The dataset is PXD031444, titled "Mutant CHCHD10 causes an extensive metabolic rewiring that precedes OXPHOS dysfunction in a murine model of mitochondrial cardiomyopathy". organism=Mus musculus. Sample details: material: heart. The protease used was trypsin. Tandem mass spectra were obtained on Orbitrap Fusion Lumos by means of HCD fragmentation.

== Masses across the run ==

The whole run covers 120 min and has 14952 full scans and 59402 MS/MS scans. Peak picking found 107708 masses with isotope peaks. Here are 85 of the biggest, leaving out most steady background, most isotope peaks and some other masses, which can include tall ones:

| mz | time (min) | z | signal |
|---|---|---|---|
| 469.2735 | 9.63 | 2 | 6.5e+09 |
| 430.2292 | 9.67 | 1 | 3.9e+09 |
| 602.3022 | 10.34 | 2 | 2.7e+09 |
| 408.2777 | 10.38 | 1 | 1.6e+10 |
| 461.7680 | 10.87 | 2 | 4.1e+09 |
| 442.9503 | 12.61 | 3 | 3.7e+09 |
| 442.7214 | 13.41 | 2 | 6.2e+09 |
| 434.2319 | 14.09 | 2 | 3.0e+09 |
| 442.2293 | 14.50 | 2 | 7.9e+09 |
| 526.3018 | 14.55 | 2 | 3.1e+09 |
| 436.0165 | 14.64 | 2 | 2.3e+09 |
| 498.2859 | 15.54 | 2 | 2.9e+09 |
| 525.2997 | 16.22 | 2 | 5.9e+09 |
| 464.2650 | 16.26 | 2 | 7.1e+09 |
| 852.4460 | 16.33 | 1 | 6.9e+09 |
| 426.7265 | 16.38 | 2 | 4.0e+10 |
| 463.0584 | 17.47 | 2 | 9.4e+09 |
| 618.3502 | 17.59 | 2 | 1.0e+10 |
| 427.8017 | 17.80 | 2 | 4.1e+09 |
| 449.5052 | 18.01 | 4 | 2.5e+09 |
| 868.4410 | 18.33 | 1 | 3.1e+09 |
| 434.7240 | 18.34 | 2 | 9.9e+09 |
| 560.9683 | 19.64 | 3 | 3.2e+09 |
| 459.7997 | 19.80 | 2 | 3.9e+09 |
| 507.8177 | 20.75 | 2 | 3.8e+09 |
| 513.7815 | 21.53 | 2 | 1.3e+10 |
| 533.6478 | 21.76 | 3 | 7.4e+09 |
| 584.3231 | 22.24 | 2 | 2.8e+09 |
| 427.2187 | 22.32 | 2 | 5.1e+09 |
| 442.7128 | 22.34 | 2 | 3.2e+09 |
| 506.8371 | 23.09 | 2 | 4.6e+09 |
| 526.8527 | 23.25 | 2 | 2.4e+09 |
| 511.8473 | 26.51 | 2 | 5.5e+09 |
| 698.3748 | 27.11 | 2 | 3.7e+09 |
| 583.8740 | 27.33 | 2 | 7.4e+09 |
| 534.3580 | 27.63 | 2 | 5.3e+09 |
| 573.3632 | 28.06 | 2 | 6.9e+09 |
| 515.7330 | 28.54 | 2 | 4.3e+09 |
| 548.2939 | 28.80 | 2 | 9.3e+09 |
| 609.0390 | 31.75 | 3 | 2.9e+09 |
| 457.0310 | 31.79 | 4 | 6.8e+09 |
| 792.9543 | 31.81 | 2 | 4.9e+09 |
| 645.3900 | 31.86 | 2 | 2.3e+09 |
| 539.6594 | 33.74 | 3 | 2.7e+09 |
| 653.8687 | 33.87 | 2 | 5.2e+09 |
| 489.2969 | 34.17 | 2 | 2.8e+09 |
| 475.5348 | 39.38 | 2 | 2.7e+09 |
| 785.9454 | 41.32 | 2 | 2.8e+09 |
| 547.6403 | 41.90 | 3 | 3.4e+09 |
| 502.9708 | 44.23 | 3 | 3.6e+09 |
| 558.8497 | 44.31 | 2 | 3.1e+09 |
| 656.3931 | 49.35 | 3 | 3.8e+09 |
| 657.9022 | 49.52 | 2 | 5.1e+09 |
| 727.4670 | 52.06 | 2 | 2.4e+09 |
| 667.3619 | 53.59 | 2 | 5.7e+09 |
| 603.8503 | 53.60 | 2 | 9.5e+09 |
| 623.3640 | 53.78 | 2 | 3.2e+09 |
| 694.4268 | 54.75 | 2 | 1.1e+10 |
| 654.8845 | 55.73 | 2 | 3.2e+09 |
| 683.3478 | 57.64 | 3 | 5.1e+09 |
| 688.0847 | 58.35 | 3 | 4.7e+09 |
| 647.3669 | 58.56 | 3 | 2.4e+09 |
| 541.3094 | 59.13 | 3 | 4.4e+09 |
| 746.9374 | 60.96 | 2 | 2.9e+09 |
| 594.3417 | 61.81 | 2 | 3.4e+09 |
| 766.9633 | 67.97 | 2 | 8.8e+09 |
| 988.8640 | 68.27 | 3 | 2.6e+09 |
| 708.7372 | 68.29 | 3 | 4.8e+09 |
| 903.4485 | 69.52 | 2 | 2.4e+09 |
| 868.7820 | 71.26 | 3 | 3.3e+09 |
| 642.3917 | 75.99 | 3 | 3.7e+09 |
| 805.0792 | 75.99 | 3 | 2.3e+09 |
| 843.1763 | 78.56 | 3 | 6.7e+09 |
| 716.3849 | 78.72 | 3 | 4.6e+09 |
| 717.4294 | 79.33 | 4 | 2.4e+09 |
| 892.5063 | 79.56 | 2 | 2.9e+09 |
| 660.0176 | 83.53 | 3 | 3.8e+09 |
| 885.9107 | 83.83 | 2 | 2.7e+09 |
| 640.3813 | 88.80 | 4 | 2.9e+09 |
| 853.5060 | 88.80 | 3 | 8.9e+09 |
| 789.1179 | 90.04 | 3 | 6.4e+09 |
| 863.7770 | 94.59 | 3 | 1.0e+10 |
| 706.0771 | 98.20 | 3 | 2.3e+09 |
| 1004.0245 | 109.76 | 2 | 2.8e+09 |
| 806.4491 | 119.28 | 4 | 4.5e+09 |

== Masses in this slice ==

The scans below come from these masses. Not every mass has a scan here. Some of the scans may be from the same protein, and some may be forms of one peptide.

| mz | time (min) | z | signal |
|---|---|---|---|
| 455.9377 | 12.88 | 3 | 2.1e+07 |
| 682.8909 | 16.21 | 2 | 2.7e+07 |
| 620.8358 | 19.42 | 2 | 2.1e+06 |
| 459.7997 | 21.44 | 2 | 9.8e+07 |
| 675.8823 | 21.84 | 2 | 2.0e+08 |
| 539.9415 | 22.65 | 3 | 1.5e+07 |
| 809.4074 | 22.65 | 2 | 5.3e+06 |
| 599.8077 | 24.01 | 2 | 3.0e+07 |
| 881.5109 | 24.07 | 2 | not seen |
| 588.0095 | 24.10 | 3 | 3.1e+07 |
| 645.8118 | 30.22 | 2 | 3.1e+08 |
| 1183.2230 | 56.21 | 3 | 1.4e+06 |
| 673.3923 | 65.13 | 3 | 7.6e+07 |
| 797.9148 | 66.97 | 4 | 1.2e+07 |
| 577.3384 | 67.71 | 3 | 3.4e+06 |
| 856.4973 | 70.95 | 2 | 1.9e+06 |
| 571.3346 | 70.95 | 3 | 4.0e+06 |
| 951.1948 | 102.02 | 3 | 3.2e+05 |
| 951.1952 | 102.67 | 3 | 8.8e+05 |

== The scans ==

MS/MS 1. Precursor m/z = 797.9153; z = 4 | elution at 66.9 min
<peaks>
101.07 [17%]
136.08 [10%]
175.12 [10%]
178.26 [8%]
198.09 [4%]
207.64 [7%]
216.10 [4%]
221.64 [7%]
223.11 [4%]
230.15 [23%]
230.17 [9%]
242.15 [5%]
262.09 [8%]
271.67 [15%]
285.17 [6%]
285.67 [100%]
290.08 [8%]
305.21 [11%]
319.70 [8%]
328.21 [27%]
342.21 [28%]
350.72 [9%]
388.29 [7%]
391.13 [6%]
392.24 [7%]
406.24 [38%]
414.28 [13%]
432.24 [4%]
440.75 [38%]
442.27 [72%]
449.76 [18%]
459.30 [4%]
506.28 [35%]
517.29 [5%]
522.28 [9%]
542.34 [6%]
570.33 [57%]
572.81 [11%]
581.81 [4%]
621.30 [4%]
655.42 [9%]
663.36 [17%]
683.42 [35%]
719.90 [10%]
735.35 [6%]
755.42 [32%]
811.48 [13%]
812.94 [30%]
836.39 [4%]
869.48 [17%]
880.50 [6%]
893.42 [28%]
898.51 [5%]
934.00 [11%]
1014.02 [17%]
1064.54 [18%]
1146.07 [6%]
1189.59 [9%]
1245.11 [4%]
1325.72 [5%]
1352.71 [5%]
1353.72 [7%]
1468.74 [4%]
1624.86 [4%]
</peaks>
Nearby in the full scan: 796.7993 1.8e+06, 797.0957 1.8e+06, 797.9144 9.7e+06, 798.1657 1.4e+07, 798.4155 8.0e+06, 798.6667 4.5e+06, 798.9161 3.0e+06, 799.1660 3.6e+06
Leading candidate: [TMTpro]-HQIQSYTC[Carbamidomethyl]EIDALK[TMTpro]GTNDSLMR, 99%
Source protein: Desmin (Des, P31001)
Assigned peaks:
| m/z | ion |
|---|---|
| 101.07 | imm(Q) |
| 136.08 | imm(Y) |
| 175.12 | y1 |
| 198.09 | int. QS-H2O |
| 216.10 | int. QS |
| 221.64 | b1^2 |
| 242.15 | int. QI |
| 262.09 | int. TC[Carbamidomethyl] |
| 285.67 | b2^2 |
| 290.08 | int. C[Carbamidomethyl]E |
| 305.21 | whole tag |
| 342.21 | b3^2 |
| 391.13 | int. TC[Carbamidomethyl]E |
| 406.24 | b4^2 |
| 414.28 | a1 |
| 440.75 | b5-H2O^2 |
| 442.27 | b1 |
| 449.76 | b5^2 |
| 506.28 | y4 |
| 522.28 | b6-H2O^2 |
| 542.34 | a2 |
| 570.33 | b2 |
| 572.81 | b7-H2O^2 |
| 581.81 | b7^2 |
| 621.30 | y5 |
| 655.42 | a3 |
| 663.36 | y9^2 |
| 683.42 | b3 |
| 719.90 | y10^2 |
| 735.35 | y6 |
| 755.42 | y11^2 |
| 811.48 | b4 |
| 812.94 | y12^2 |
| 836.39 | y7 |
| 869.48 | y13^2 |
| 880.50 | b5-H2O |
| 893.42 | y8 |
| 898.51 | b5 |
| 934.00 | y14^2 |
| 1014.02 | y15^2 |
| 1064.54 | y16^2 |
| 1146.07 | y17^2 |
| 1189.59 | y18^2 |
| 1245.11 | y19-NH3^2 |
| 1325.72 | y9 |
| 1624.86 | y12 |

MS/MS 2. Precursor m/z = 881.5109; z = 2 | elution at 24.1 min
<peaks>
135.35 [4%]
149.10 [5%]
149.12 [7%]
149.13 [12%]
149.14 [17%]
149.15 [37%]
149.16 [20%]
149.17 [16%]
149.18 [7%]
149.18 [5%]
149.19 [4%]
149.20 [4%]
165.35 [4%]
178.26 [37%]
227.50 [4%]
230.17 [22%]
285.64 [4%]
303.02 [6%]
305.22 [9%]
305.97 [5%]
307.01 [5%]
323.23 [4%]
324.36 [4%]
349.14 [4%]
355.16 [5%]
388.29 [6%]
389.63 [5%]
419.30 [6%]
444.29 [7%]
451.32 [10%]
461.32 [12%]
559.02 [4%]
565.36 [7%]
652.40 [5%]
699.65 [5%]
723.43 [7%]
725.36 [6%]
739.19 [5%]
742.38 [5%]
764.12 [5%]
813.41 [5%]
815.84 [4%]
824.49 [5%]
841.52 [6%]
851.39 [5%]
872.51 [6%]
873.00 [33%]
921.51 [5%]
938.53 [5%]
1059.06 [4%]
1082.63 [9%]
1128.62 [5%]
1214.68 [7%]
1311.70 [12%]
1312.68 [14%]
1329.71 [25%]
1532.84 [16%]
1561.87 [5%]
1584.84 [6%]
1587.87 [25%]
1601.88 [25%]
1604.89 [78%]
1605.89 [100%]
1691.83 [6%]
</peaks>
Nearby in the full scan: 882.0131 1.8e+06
Leading candidate: [TMTpro]-RLSYNTASNK[TMTpro], 90%
Source protein: Large ribosomal subunit protein eL34 (Rpl34, Q9D1R9)
Assigned peaks:
| m/z | ion |
|---|---|
| 305.22 | whole tag |
| 451.32 | y1 |
| 461.32 | b1 |
| 565.36 | y2 |
| 652.40 | y3 |
| 723.43 | y4 |
| 824.49 | b4 |
| 872.51 | prec-H2O^2 |
| 873.00 | prec-NH3^2 |
| 921.51 | b5-NH3 |
| 938.53 | b5 |
| 1311.70 | b9 |

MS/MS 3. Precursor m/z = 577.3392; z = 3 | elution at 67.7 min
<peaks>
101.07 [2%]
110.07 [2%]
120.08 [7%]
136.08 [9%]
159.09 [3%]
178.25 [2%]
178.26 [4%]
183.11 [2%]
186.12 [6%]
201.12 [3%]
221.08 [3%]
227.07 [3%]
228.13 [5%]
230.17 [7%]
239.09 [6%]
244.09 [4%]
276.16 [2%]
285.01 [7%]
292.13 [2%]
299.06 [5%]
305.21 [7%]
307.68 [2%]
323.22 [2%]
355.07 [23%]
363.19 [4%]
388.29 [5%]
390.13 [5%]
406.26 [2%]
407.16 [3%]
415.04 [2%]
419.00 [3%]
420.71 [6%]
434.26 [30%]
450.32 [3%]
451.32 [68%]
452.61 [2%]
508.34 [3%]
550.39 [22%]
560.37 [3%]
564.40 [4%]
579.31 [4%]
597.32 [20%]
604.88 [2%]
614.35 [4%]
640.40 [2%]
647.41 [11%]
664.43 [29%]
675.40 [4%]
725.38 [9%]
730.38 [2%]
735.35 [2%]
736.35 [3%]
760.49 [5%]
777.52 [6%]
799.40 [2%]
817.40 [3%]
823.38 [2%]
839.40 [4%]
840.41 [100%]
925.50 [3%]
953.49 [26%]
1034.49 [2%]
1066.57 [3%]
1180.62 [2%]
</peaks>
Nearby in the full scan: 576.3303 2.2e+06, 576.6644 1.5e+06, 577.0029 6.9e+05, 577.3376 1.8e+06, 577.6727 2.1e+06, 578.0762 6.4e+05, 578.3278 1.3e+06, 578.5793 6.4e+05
Leading candidate: [TMTpro]-EYQDLLNVK[TMTpro], 99%
Source protein: Desmin (Des, P31001) (or a close relative)
Assigned peaks:
| m/z | ion |
|---|---|
| 101.07 | imm(Q) |
| 136.08 | imm(Y) |
| 228.13 | int. LN |
| 244.09 | int. QD |
| 292.13 | int. YQ |
| 305.21 | whole tag |
| 406.26 | a1 |
| 407.16 | int. YQD |
| 434.26 | b1 |
| 451.32 | y1 |
| 550.39 | y2 |
| 579.31 | b2-H2O |
| 597.32 | b2 |
| 647.41 | y3-NH3 |
| 664.43 | y3 |
| 725.38 | b3 |
| 760.49 | y4-NH3 |
| 777.52 | y4 |
| 823.38 | b4-NH3 |
| 840.41 | b4 |
| 925.50 | a5 |
| 953.49 | b5 |
| 1066.57 | b6 |
| 1180.62 | b7 |

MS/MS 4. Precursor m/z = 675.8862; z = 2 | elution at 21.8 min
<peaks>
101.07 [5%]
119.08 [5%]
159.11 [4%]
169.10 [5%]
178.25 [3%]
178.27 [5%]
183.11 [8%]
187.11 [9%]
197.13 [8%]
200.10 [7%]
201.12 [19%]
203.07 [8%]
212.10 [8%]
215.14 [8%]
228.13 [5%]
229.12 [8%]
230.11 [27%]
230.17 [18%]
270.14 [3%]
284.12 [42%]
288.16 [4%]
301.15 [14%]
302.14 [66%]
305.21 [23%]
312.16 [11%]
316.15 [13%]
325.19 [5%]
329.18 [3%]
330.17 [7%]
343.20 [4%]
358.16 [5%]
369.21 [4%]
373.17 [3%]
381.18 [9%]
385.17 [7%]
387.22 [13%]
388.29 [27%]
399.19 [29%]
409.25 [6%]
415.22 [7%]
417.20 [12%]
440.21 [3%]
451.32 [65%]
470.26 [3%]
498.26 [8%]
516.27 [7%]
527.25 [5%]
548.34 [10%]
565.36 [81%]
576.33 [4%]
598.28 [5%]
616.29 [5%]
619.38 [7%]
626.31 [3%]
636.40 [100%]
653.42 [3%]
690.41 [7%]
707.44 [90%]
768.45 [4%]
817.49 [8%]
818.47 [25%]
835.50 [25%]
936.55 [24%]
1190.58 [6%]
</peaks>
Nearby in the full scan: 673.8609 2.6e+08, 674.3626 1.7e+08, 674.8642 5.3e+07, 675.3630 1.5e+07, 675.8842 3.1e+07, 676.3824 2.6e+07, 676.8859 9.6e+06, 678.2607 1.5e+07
Leading candidate: VSDLTQAANK[TMTpro], 90%
Source protein: Desmin (Des, P31001)
Assigned peaks:
| m/z | ion |
|---|---|
| 101.07 | imm(Q) |
| 159.11 | a2 |
| 169.10 | b2-H2O |
| 187.11 | b2 |
| 197.13 | int. LT-H2O |
| 200.10 | int. QA |
| 201.12 | int. DL-CO |
| 203.07 | int. SD |
| 212.10 | int. TQ-H2O |
| 215.14 | int. LT |
| 229.12 | int. DL |
| 230.11 | int. TQ |
| 284.12 | b3-H2O |
| 301.15 | int. TQA |
| 302.14 | b3 |
| 305.21 | whole tag |
| 312.16 | int. DLT-H2O |
| 316.15 | int. SDL |
| 325.19 | int. LTQ-H2O |
| 330.17 | int. DLT |
| 343.20 | int. LTQ |
| 387.22 | a4 |
| 415.22 | b4 |
| 417.20 | int. SDLT |
| 451.32 | y1 |
| 498.26 | b5-H2O |
| 516.27 | b5 |
| 548.34 | y2-NH3 |
| 565.36 | y2 |
| 619.38 | y3-NH3 |
| 626.31 | b6-H2O |
| 636.40 | y3 |
| 690.41 | y4-NH3 |
| 707.44 | y4 |
| 818.47 | y5-NH3 |
| 835.50 | y5 |
| 936.55 | y6 |

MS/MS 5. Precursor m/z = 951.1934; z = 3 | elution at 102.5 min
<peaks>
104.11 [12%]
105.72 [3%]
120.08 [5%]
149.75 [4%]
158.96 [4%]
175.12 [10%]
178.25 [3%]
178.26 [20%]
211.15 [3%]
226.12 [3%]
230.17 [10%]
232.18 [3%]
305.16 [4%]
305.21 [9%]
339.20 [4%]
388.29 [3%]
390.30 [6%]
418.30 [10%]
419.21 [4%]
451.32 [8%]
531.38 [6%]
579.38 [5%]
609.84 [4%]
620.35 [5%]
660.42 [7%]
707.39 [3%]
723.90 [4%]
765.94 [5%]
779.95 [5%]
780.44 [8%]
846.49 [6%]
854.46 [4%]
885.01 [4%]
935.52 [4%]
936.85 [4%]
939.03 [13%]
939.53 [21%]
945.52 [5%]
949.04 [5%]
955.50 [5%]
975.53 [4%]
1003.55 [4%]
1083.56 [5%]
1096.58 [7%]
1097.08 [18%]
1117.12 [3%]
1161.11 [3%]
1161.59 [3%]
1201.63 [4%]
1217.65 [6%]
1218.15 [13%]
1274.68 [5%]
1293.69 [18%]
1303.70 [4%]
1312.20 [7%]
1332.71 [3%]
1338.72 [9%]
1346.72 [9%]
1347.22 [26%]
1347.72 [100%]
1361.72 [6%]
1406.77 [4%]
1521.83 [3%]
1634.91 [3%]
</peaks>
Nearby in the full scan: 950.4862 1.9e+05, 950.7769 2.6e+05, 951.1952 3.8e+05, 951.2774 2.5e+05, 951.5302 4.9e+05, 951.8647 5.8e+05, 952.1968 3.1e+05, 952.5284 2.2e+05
Leading candidate: [TMTpro]-LLEGEESRINLPIQTFSALNFR, 99%
Source protein: Desmin (Des, P31001)
Assigned peaks:
| m/z | ion |
|---|---|
| 120.08 | imm(F) |
| 175.12 | y1 |
| 305.16 | y2-NH3 |
| 305.21 | whole tag |
| 339.20 | int. PIQ |
| 390.30 | a1 |
| 418.30 | b1 |
| 419.21 | y3-NH3 |
| 531.38 | b2 |
| 609.84 | b8^2 |
| 620.35 | y5 |
| 660.42 | b3 |
| 707.39 | y6 |
| 779.95 | b11^2 |
| 780.44 | b11^2 13C |
| 846.49 | b5 |
| 854.46 | y7 |
| 885.01 | b13^2 |
| 939.03 | y16^2 |
| 939.53 | y16^2 13C |
| 945.52 | prec-NH3^3 |
| 949.04 | b14^2 |
| 955.50 | y8 |
| 975.53 | b6 |
| 1003.55 | y17^2 |
| 1083.56 | y9 |
| 1096.58 | y19^2 |
| 1097.08 | y19^2 13C |
| 1161.11 | y20^2 |
| 1201.63 | b8-NH3 |
| 1217.65 | y21^2 |
| 1218.15 | y21^2 13C |
| 1293.69 | y11 |
| 1406.77 | y12 |

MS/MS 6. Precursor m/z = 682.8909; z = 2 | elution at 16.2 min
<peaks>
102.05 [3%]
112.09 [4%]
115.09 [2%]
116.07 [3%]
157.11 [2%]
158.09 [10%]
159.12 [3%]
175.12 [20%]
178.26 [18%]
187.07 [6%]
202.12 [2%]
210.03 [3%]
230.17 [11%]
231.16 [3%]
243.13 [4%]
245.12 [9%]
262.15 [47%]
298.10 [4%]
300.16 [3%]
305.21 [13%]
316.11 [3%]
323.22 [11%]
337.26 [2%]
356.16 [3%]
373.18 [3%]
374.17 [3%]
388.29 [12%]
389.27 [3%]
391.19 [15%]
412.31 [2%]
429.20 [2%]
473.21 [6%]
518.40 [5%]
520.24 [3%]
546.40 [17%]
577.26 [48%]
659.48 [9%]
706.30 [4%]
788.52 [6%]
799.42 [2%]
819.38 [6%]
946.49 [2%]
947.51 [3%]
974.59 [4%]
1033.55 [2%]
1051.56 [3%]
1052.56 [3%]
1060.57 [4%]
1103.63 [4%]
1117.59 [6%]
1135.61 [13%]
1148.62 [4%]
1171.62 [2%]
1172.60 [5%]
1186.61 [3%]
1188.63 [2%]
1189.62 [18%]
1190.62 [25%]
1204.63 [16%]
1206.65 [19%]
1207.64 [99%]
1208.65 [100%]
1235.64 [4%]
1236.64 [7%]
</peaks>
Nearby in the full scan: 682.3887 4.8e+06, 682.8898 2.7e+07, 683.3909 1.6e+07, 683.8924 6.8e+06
Leading candidate: K[TMTpro]LLEGEESR, 60%; alternatively [TMTpro]-KLLEGEESR, 35%
Source protein: Desmin (Des, P31001) (or a close relative)
Assigned peaks (top candidate):
| m/z | ion |
|---|---|
| 102.05 | imm(E) |
| 112.09 | imm(R-NH3) |
| 157.11 | y1-H2O |
| 158.09 | y1-NH3 |
| 175.12 | y1 |
| 245.12 | y2-NH3 |
| 262.15 | y2 |
| 298.10 | int. EGE-H2O |
| 300.16 | int. LEG |
| 305.21 | whole tag |
| 316.11 | int. EGE |
| 373.18 | y3-H2O |
| 374.17 | y3-NH3 |
| 391.19 | y3 |
| 429.20 | int. LEGE |
| 518.40 | a2 |
| 520.24 | y4 |
| 546.40 | b2 |
| 577.26 | y5 |
| 659.48 | b3 |
| 706.30 | y6 |
| 788.52 | b4 |
| 819.38 | y7 |
| 974.59 | b6 |
| 1103.63 | b7 |

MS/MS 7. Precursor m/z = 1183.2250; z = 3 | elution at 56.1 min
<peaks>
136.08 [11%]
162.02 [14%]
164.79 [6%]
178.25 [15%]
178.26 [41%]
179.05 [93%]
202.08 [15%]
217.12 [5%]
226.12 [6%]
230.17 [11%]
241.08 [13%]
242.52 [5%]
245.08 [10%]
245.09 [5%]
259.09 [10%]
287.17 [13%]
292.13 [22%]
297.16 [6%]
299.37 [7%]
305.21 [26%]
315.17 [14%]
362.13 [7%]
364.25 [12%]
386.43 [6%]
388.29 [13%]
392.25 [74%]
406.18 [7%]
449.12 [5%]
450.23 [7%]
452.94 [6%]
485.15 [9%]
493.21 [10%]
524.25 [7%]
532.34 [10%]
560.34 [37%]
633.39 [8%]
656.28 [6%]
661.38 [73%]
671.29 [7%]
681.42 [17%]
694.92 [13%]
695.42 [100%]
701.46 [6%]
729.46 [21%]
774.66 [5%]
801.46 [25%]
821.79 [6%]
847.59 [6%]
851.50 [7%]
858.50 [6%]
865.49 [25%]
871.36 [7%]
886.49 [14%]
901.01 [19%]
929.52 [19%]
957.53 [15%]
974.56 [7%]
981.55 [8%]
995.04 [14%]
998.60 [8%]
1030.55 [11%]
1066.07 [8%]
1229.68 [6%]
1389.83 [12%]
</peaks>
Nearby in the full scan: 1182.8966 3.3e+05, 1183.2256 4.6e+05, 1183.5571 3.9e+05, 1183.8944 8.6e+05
Leading candidate: [TMTpro]-SPATPQAK[TMTpro]PDGAAGMAAEEEEDEYSGGLC[Carbamidomethyl] via the M+1 peak, 99%
Source protein: Gamma-soluble NSF attachment protein (Napg, Q9CWZ7)
Assigned peaks:
| m/z | ion |
|---|---|
| 136.08 | imm(Y) |
| 179.05 | y1 |
| 202.08 | int. SGG |
| 226.12 | int. PQ |
| 241.08 | int. EE-H2O |
| 245.08 | int. ED |
| 259.09 | int. EE |
| 292.13 | y2 |
| 297.16 | int. PQA |
| 305.21 | whole tag |
| 315.17 | int. SGGL |
| 364.25 | a1 |
| 392.25 | b1 |
| 406.18 | y4 |
| 493.21 | y5 |
| 532.34 | a3 |
| 560.34 | b3 |
| 633.39 | a4 |
| 661.38 | b4 |
| 695.42 | b8^2 |
| 729.46 | int. PQAK[TMTpro] |
| 801.46 | b10^2 |
| 858.50 | a6 |
| 865.49 | b12^2 |
| 886.49 | b6 |
| 901.01 | b13^2 |
| 929.52 | b14^2 |
| 957.53 | b7 |
| 995.04 | b15^2 |
| 1030.55 | b16^2 |
| 1066.07 | b17^2 |
| 1389.83 | b8 |

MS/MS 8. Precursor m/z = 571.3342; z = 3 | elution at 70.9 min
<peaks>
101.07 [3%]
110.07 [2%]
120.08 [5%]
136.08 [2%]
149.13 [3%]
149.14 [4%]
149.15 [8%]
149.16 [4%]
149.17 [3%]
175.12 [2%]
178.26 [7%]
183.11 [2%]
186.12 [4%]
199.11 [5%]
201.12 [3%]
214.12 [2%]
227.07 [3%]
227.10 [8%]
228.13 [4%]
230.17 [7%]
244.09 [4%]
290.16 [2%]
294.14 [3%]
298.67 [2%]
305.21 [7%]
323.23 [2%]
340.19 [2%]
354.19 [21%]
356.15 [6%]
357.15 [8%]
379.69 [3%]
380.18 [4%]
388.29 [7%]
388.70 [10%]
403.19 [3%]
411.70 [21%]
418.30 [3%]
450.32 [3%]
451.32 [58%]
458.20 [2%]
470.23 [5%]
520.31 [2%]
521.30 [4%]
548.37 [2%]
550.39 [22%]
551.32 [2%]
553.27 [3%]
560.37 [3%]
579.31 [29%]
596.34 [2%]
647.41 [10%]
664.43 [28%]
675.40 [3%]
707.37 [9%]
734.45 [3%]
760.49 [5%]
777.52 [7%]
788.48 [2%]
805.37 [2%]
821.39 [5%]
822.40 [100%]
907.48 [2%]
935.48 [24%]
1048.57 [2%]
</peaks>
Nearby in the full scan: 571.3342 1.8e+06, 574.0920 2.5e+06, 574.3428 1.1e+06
Relative to scan 3, this peptide measures about 18.01 Da lighter. Recurring here: that scan's y1, y2, y3 and y4. Moved by the same mass: scan 3's b2 to 579.31, b3 to 707.37, b4 to 822.40, b5 to 935.48, b6 to 1048.57.
Leading candidate: [TMTpro]-E[Dehydrated]YQDLLNVK[TMTpro], 90%
Source protein: Desmin (Des, P31001) (or a close relative)
Assigned peaks:
| m/z | ion |
|---|---|
| 101.07 | imm(Q) |
| 136.08 | imm(Y) |
| 186.12 | int. NV-CO |
| 214.12 | int. NV |
| 228.13 | int. LN |
| 244.09 | int. QD |
| 305.21 | whole tag |
| 451.32 | y1 |
| 550.39 | y2 |
| 551.32 | a2 |
| 579.31 | b2 |
| 647.41 | y3-NH3 |
| 664.43 | y3 |
| 707.37 | b3 |
| 760.49 | y4-NH3 |
| 777.52 | y4 |
| 805.37 | b4-NH3 |
| 822.40 | b4 |
| 907.48 | a5 |
| 935.48 | b5 |
| 1048.57 | b6 |

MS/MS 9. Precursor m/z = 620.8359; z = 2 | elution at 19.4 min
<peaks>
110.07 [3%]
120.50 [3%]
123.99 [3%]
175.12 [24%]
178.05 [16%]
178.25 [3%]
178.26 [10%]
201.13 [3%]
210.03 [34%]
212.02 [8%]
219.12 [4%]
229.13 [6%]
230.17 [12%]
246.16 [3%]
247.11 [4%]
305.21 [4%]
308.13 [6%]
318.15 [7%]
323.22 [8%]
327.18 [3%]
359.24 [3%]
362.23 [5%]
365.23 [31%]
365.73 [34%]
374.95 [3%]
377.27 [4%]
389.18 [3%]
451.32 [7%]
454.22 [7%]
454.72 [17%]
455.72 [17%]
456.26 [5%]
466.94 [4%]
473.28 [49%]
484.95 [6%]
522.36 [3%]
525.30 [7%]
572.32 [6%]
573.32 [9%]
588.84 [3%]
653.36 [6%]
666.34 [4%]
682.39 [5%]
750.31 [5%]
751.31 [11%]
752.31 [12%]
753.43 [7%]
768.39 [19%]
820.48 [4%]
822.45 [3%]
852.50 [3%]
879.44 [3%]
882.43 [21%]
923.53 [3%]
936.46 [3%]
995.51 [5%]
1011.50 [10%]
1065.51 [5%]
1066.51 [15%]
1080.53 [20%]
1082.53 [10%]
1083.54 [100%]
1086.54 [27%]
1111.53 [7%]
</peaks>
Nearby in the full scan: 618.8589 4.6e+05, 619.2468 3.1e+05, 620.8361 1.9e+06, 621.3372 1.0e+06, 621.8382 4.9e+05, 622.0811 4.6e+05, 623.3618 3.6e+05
Leading candidate: [TMTpro]-GYQDNIAR, 99%
Source protein: Desmin (Des, P31001)
Assigned peaks:
| m/z | ion |
|---|---|
| 175.12 | y1 |
| 229.13 | y2-NH3 |
| 246.16 | y2 |
| 305.21 | whole tag |
| 359.24 | y3 |
| 362.23 | b1 |
| 456.26 | y4-NH3 |
| 473.28 | y4 |
| 525.30 | b2 |
| 653.36 | b3 |
| 768.39 | b4 |
| 879.44 | y7 |
| 882.43 | b5 |
| 995.51 | b6 |

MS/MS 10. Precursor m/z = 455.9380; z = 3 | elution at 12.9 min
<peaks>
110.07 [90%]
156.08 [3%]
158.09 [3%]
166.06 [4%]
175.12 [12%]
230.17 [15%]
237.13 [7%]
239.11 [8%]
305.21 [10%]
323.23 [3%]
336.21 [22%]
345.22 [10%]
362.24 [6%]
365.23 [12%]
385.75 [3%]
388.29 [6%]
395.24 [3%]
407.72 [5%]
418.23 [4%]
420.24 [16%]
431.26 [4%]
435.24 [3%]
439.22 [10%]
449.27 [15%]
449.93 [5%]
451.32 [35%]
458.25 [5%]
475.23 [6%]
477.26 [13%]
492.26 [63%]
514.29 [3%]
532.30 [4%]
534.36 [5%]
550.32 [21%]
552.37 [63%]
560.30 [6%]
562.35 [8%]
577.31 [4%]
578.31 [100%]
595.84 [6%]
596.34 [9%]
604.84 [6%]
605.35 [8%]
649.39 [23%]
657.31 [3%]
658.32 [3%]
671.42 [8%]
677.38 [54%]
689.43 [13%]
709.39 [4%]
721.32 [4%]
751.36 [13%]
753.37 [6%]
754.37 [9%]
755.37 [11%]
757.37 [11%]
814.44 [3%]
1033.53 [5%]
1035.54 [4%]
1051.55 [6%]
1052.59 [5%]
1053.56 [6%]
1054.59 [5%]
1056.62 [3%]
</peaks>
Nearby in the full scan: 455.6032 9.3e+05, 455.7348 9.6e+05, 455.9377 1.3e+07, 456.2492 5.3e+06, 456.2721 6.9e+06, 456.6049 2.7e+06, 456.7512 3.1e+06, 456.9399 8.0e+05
Leading candidate: [TMTpro]-GSEVHTK[TMTpro], 99%
Source protein: Desmin (Des, P31001)
Assigned peaks:
| m/z | ion |
|---|---|
| 110.07 | imm(H) |
| 237.13 | int. VH |
| 239.11 | int. HT |
| 305.21 | whole tag |
| 336.21 | y3-H2O^2 |
| 345.22 | y3^2 |
| 362.24 | b1 |
| 385.75 | y4-H2O^2 |
| 407.72 | b5^2 |
| 431.26 | b2-H2O |
| 449.27 | b2 |
| 449.93 | prec-H2O^3 |
| 451.32 | y1 |
| 458.25 | b6^2 |
| 534.36 | y2-H2O |
| 550.32 | a3 |
| 552.37 | y2 |
| 560.30 | b3-H2O |
| 578.31 | b3 |
| 649.39 | a4 |
| 671.42 | y3-H2O |
| 677.38 | b4 |
| 689.43 | y3 |
| 814.44 | b5 |

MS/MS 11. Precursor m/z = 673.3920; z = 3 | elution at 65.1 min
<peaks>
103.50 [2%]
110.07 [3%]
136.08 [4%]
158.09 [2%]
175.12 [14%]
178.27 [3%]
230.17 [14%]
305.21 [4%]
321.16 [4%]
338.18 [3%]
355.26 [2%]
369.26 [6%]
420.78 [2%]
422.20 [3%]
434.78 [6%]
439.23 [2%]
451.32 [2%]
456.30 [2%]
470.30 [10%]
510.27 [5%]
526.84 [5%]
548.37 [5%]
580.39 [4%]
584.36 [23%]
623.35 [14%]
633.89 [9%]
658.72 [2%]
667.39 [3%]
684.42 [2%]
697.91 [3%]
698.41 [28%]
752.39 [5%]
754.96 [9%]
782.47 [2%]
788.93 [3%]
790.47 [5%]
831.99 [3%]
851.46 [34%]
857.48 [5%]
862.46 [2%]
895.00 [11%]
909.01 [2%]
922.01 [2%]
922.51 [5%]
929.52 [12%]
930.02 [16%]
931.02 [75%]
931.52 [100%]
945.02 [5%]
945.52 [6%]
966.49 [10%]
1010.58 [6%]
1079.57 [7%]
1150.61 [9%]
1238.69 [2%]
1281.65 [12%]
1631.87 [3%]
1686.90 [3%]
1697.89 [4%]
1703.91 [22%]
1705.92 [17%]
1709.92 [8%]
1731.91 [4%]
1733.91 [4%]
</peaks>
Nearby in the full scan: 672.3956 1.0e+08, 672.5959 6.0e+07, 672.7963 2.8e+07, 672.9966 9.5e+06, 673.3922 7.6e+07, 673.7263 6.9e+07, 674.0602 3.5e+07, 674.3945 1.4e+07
Leading candidate: [TMTpro]-K[TMTpro]MALDVEIATYR, 99%
Source protein: Desmin (Des, P31001)
Assigned peaks:
| m/z | ion |
|---|---|
| 136.08 | imm(Y) |
| 158.09 | y1-NH3 |
| 175.12 | y1 |
| 305.21 | whole tag |
| 321.16 | y2-NH3 |
| 338.18 | y2 |
| 369.26 | b1^2 |
| 422.20 | y3-NH3 |
| 434.78 | b2^2 |
| 439.23 | y3 |
| 470.30 | b3^2 |
| 510.27 | y4 |
| 526.84 | b4^2 |
| 584.36 | b5^2 |
| 623.35 | y5 |
| 633.89 | b6^2 |
| 667.39 | prec-H2O^3 |
| 698.41 | b7^2 |
| 752.39 | y6 |
| 754.96 | b8^2 |
| 790.47 | b9^2 |
| 831.99 | b10-H2O^2 |
| 851.46 | y7 |
| 966.49 | y8 |
| 1079.57 | y9 |
| 1150.61 | y10 |
| 1281.65 | y11 |

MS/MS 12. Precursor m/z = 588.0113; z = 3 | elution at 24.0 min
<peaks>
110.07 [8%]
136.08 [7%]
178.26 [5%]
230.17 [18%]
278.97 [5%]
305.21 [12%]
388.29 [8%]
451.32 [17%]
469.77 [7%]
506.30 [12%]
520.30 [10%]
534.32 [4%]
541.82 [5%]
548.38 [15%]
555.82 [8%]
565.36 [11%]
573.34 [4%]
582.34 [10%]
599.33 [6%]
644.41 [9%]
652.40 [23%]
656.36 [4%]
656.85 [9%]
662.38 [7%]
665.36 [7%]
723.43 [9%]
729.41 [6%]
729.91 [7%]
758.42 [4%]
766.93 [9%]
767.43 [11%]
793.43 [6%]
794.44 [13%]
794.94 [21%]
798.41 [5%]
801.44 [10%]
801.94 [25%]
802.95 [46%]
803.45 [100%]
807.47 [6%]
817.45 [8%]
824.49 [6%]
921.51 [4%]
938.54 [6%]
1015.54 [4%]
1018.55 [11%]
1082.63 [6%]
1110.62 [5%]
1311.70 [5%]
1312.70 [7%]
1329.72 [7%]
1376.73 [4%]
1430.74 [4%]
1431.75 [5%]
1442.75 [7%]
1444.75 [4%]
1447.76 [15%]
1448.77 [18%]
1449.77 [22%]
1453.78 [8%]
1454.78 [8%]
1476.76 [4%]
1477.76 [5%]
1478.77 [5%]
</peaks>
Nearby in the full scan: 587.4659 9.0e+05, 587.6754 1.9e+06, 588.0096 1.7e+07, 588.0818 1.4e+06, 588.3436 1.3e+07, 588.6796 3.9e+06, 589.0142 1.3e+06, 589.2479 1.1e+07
Same neutral mass as scan 2, at another charge and at about the same time. Shared peaks include scan 2's b5, b9, y1, y2, y3 and y4.
Leading candidate: [TMTpro]-RLSYNTASNK[TMTpro], 98%
Source protein: Large ribosomal subunit protein eL34 (Rpl34, Q9D1R9)
Assigned peaks:
| m/z | ion |
|---|---|
| 136.08 | imm(Y) |
| 305.21 | whole tag |
| 451.32 | y1 |
| 469.77 | b5^2 |
| 520.30 | b6^2 |
| 555.82 | b7^2 |
| 565.36 | y2 |
| 582.34 | prec-NH3^3 |
| 599.33 | b8^2 |
| 644.41 | b3-NH3 |
| 652.40 | y3 |
| 656.36 | b9^2 |
| 723.43 | y4 |
| 807.47 | b4-NH3 |
| 921.51 | b5-NH3 |
| 938.54 | b5 |
| 1082.63 | a7 |
| 1110.62 | b7 |
| 1311.70 | b9 |
| 1312.70 | b9 13C |

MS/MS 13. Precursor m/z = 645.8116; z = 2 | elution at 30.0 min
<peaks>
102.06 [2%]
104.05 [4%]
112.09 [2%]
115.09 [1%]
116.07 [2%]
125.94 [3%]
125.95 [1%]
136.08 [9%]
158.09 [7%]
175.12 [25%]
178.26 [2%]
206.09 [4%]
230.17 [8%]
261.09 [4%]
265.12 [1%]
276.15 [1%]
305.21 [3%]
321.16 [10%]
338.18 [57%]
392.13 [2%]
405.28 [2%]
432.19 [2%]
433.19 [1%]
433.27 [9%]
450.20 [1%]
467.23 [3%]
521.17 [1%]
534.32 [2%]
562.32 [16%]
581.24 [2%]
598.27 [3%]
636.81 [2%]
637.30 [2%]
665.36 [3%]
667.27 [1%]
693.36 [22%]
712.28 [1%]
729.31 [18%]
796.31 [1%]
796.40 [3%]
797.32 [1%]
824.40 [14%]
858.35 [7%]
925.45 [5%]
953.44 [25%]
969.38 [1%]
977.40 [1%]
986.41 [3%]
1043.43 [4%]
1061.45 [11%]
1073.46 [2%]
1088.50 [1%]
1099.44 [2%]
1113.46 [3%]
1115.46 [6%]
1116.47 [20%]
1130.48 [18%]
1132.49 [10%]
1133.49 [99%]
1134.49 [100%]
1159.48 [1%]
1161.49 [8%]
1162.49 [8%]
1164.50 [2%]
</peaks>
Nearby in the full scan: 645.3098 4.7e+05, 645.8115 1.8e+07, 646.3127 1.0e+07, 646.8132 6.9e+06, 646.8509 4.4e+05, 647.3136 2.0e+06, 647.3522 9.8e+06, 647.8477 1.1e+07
Leading candidate: [TMTpro]-QEMMEYR, 99%
Source protein: Desmin (Des, P31001)
Assigned peaks:
| m/z | ion |
|---|---|
| 102.06 | imm(E) |
| 104.05 | imm(M) |
| 112.09 | imm(R-NH3) |
| 136.08 | imm(Y) |
| 158.09 | y1-NH3 |
| 175.12 | y1 |
| 261.09 | int. EM |
| 305.21 | whole tag |
| 321.16 | y2-NH3 |
| 338.18 | y2 |
| 392.13 | int. EMM |
| 405.28 | a1 |
| 433.27 | b1 |
| 450.20 | y3-NH3 |
| 467.23 | y3 |
| 521.17 | int. EMME |
| 534.32 | a2 |
| 562.32 | b2 |
| 581.24 | y4-NH3 |
| 598.27 | y4 |
| 636.81 | prec-H2O^2 |
| 637.30 | prec-NH3^2 |
| 665.36 | a3 |
| 693.36 | b3 |
| 712.28 | y5-NH3 |
| 729.31 | y5 |
| 796.40 | a4 |
| 824.40 | b4 |
| 858.35 | y6 |
| 925.45 | a5 |
| 953.44 | b5 |

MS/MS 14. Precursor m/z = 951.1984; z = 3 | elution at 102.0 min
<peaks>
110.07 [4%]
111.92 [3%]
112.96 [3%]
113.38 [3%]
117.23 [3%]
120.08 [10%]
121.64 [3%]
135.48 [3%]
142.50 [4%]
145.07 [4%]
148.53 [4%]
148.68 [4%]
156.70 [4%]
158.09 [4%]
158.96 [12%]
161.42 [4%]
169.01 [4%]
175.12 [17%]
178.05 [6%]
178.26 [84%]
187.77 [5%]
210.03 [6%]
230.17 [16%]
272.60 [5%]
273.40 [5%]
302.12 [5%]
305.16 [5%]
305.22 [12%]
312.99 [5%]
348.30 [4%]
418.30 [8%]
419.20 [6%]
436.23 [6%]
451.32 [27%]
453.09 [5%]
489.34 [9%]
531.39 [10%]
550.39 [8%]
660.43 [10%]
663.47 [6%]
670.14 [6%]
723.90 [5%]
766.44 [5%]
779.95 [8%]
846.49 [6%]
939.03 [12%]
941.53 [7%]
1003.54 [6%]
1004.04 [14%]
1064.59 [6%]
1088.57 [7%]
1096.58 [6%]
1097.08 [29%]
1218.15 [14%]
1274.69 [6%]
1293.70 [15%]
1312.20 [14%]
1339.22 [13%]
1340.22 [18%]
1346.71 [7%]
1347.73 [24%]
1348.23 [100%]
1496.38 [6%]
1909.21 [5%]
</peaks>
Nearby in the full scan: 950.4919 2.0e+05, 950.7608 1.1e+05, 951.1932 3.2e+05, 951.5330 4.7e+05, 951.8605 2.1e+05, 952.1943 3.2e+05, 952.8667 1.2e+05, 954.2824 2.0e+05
Same precursor as scan 5. Shared peaks include that scan's b3, b5, b11^2, y1, y11, y16^2, y17^2 and y19^2.
Leading candidate: [TMTpro]-LLEGEESRINLPIQTFSALNFR, 90%
Source protein: Desmin (Des, P31001)
Assigned peaks:
| m/z | ion |
|---|---|
| 120.08 | imm(F) |
| 158.09 | y1-NH3 |
| 175.12 | y1 |
| 305.16 | y2-NH3 |
| 305.22 | whole tag |
| 418.30 | b1 |
| 419.20 | y3-NH3 |
| 436.23 | y3 |
| 531.39 | b2 |
| 660.43 | b3 |
| 779.95 | b11^2 |
| 846.49 | b5 |
| 939.03 | y16^2 |
| 1003.54 | y17^2 |
| 1004.04 | y17^2 13C |
| 1064.59 | b16-NH3^2 |
| 1096.58 | y19^2 |
| 1293.70 | y11 |
| 1339.22 | b21^2 |

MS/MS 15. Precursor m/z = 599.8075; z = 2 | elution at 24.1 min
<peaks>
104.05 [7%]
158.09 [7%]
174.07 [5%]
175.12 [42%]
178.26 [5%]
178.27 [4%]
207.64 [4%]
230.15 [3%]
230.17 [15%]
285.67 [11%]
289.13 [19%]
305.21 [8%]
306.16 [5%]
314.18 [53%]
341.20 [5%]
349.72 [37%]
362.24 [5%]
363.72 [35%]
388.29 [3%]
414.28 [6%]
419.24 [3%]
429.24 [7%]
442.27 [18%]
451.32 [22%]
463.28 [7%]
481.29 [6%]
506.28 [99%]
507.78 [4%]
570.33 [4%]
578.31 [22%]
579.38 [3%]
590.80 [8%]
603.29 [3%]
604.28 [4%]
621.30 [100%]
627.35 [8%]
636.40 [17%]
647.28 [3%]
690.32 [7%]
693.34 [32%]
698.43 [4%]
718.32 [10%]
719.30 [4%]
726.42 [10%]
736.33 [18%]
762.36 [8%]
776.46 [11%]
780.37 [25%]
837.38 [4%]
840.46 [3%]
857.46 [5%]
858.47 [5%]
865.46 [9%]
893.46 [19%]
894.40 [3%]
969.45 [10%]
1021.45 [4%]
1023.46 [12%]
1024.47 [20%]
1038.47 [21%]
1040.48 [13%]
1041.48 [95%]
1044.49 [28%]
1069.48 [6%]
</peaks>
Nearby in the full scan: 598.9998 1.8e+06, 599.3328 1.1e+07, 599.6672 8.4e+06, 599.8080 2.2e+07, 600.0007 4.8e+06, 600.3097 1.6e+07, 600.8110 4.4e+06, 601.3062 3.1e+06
Compared with scan 1, the neutral mass is about 1990.03 Da lighter. The peaks in common include scan 1's y1, y4 and y5.
Leading candidate: [TMTpro]-GTN[Deamidated]DSLMR, 99%
Source protein: Desmin (Des, P31001)
Assigned peaks:
| m/z | ion |
|---|---|
| 104.05 | imm(M) |
| 158.09 | y1-NH3 |
| 175.12 | y1 |
| 289.13 | y2-NH3 |
| 305.21 | whole tag |
| 306.16 | y2 |
| 362.24 | b1 |
| 419.24 | y3 |
| 463.28 | b2 |
| 506.28 | y4 |
| 578.31 | b3 |
| 590.80 | prec-H2O^2 |
| 603.29 | y5-H2O |
| 604.28 | y5-NH3 |
| 621.30 | y5 |
| 693.34 | b4 |
| 718.32 | y6-H2O |
| 719.30 | y6-NH3 |
| 736.33 | y6 |
| 762.36 | b5-H2O |
| 780.37 | b5 |
| 837.38 | y7 |
| 865.46 | a6 |
| 893.46 | b6 |

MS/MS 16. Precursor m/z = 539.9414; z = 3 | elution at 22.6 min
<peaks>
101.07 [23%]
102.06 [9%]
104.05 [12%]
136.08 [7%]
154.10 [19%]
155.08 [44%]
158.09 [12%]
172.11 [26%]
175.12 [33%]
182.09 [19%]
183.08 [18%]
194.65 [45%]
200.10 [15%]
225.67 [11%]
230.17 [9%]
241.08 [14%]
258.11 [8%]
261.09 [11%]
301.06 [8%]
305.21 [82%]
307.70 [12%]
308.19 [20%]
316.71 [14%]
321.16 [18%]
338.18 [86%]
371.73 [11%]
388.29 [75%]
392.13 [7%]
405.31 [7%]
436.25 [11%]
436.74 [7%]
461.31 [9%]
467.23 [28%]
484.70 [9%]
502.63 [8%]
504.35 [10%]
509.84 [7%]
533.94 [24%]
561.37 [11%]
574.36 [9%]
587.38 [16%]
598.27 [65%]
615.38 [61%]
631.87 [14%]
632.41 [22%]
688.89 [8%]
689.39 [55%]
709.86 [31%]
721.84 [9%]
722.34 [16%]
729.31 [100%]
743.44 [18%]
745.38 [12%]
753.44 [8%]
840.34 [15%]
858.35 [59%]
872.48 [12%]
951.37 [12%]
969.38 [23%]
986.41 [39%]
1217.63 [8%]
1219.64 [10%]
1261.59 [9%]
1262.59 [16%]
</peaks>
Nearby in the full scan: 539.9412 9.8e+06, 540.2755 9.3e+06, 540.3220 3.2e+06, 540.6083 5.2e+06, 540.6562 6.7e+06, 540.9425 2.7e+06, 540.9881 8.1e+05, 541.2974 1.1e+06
Compared with scan 13, the neutral mass is about 327.19 Da heavier. The peaks in common include scan 13's y1, y2, y3, y4, y5 and y6.
Leading candidate: QAK[TMTpro]QEMMEYR, 99%
Source protein: Desmin (Des, P31001)
Assigned peaks:
| m/z | ion |
|---|---|
| 101.07 | a1 |
| 102.06 | imm(E) |
| 104.05 | imm(M) |
| 136.08 | imm(Y) |
| 158.09 | y1-NH3 |
| 172.11 | a2 |
| 175.12 | y1 |
| 182.09 | b2-H2O |
| 183.08 | b2-NH3 |
| 200.10 | b2 |
| 258.11 | int. QE |
| 261.09 | int. EM |
| 305.21 | whole tag |
| 307.70 | b3-H2O^2 |
| 308.19 | b3-NH3^2 |
| 316.71 | b3^2 |
| 321.16 | y2-NH3 |
| 338.18 | y2 |
| 371.73 | b4-H2O^2 |
| 392.13 | int. EMM |
| 436.25 | b5-H2O^2 |
| 436.74 | b5-NH3^2 |
| 467.23 | y3 |
| 484.70 | y7-H2O^2 |
| 504.35 | int. AK[TMTpro] |
| 533.94 | prec-H2O^3 |
| 561.37 | int. K[TMTpro]Q |
| 598.27 | y4 |
| 615.38 | b3-NH3 |
| 632.41 | b3 |
| 709.86 | y8^2 |
| 729.31 | y5 |
| 743.44 | b4-NH3 |
| 745.38 | y9^2 |
| 840.34 | y6-H2O |
| 858.35 | y6 |
| 872.48 | b5-NH3 |
| 969.38 | y7-NH3 |
| 986.41 | y7 |

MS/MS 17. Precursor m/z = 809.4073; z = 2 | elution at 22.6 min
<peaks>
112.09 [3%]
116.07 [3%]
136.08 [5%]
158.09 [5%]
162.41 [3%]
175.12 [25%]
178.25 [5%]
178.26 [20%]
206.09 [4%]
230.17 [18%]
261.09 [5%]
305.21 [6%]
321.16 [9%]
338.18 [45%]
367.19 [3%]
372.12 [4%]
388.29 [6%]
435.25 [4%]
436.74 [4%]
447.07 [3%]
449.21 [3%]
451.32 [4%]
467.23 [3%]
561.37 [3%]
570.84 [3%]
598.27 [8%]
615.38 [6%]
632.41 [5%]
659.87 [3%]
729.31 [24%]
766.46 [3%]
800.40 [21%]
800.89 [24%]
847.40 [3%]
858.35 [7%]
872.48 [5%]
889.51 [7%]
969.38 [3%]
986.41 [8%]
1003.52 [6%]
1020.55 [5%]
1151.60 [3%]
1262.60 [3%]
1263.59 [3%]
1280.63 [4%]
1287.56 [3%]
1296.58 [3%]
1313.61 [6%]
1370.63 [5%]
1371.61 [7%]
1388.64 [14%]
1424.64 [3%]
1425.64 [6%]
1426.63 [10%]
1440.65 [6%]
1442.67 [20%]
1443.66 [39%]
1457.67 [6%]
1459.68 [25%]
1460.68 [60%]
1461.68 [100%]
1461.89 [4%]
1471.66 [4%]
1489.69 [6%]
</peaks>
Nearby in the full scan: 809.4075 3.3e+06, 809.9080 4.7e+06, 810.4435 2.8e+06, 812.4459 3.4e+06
Same neutral mass as scan 16, in a different charge state and at about the same time. The peaks in common include that scan's b3, y1, y2, y3, y4, y5, y6 and y7.
Leading candidate: QAK[TMTpro]QEMMEYR, 99%
Source protein: Desmin (Des, P31001)
Assigned peaks:
| m/z | ion |
|---|---|
| 112.09 | imm(R-NH3) |
| 136.08 | imm(Y) |
| 158.09 | y1-NH3 |
| 175.12 | y1 |
| 305.21 | whole tag |
| 321.16 | y2-NH3 |
| 338.18 | y2 |
| 436.74 | b5-NH3^2 |
| 449.21 | y3-H2O |
| 467.23 | y3 |
| 598.27 | y4 |
| 615.38 | b3-NH3 |
| 632.41 | b3 |
| 729.31 | y5 |
| 800.40 | prec-H2O^2 |
| 800.89 | prec-NH3^2 |
| 858.35 | y6 |
| 872.48 | b5-NH3 |
| 889.51 | b5 |
| 969.38 | y7-NH3 |
| 986.41 | y7 |
| 1003.52 | b6-NH3 |
| 1020.55 | b6 |
| 1280.63 | b8 |

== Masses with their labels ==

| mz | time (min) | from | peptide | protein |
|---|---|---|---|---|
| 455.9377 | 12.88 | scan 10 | [TMTpro]-GSEVHTK[TMTpro] | Des |
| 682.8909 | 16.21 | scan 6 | K[TMTpro]LLEGEESR (site uncertain) | Des (or a close relative) |
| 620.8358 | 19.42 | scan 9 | [TMTpro]-GYQDNIAR | Des |
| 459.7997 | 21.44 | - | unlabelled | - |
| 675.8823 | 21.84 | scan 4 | VSDLTQAANK[TMTpro] | Des |
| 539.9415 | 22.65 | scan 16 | QAK[TMTpro]QEMMEYR | Des |
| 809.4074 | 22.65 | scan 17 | QAK[TMTpro]QEMMEYR | Des |
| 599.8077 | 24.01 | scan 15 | [TMTpro]-GTN[Deamidated]DSLMR | Des |
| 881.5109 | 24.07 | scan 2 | [TMTpro]-RLSYNTASNK[TMTpro] | Rpl34 |
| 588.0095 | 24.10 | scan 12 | [TMTpro]-RLSYNTASNK[TMTpro] | Rpl34 |
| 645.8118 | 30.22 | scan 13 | [TMTpro]-QEMMEYR | Des |
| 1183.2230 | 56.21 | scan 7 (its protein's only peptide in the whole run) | [TMTpro]-SPATPQAK[TMTpro]PDGAAGMAAEEEEDEYSGGLC[Carbamidomethyl] via the M+1 peak | Napg (rests on one peptide) |
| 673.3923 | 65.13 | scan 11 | [TMTpro]-K[TMTpro]MALDVEIATYR | Des |
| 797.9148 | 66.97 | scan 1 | [TMTpro]-HQIQSYTC[Carbamidomethyl]EIDALK[TMTpro]GTNDSLMR | Des |
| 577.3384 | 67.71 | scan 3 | [TMTpro]-EYQDLLNVK[TMTpro] | Des (or a close relative) |
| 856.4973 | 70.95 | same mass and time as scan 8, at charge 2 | [TMTpro]-E[Dehydrated]YQDLLNVK[TMTpro] | Des (or a close relative) |
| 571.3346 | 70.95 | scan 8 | [TMTpro]-E[Dehydrated]YQDLLNVK[TMTpro] | Des (or a close relative) |
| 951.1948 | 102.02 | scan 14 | [TMTpro]-LLEGEESRINLPIQTFSALNFR | Des |
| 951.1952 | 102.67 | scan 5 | [TMTpro]-LLEGEESRINLPIQTFSALNFR | Des |

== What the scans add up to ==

- Scans 1, 3, 4, 5, 6, 8, 9, 10, 11, 13, 14, 15, 16 and 17: 11 peptides of Desmin (Des, P31001). These scans cover residues 299-308, 315-346, 361-368, 386-428 and 436-442 of its 469 residues. 2 of the peptides could also come from a close relative.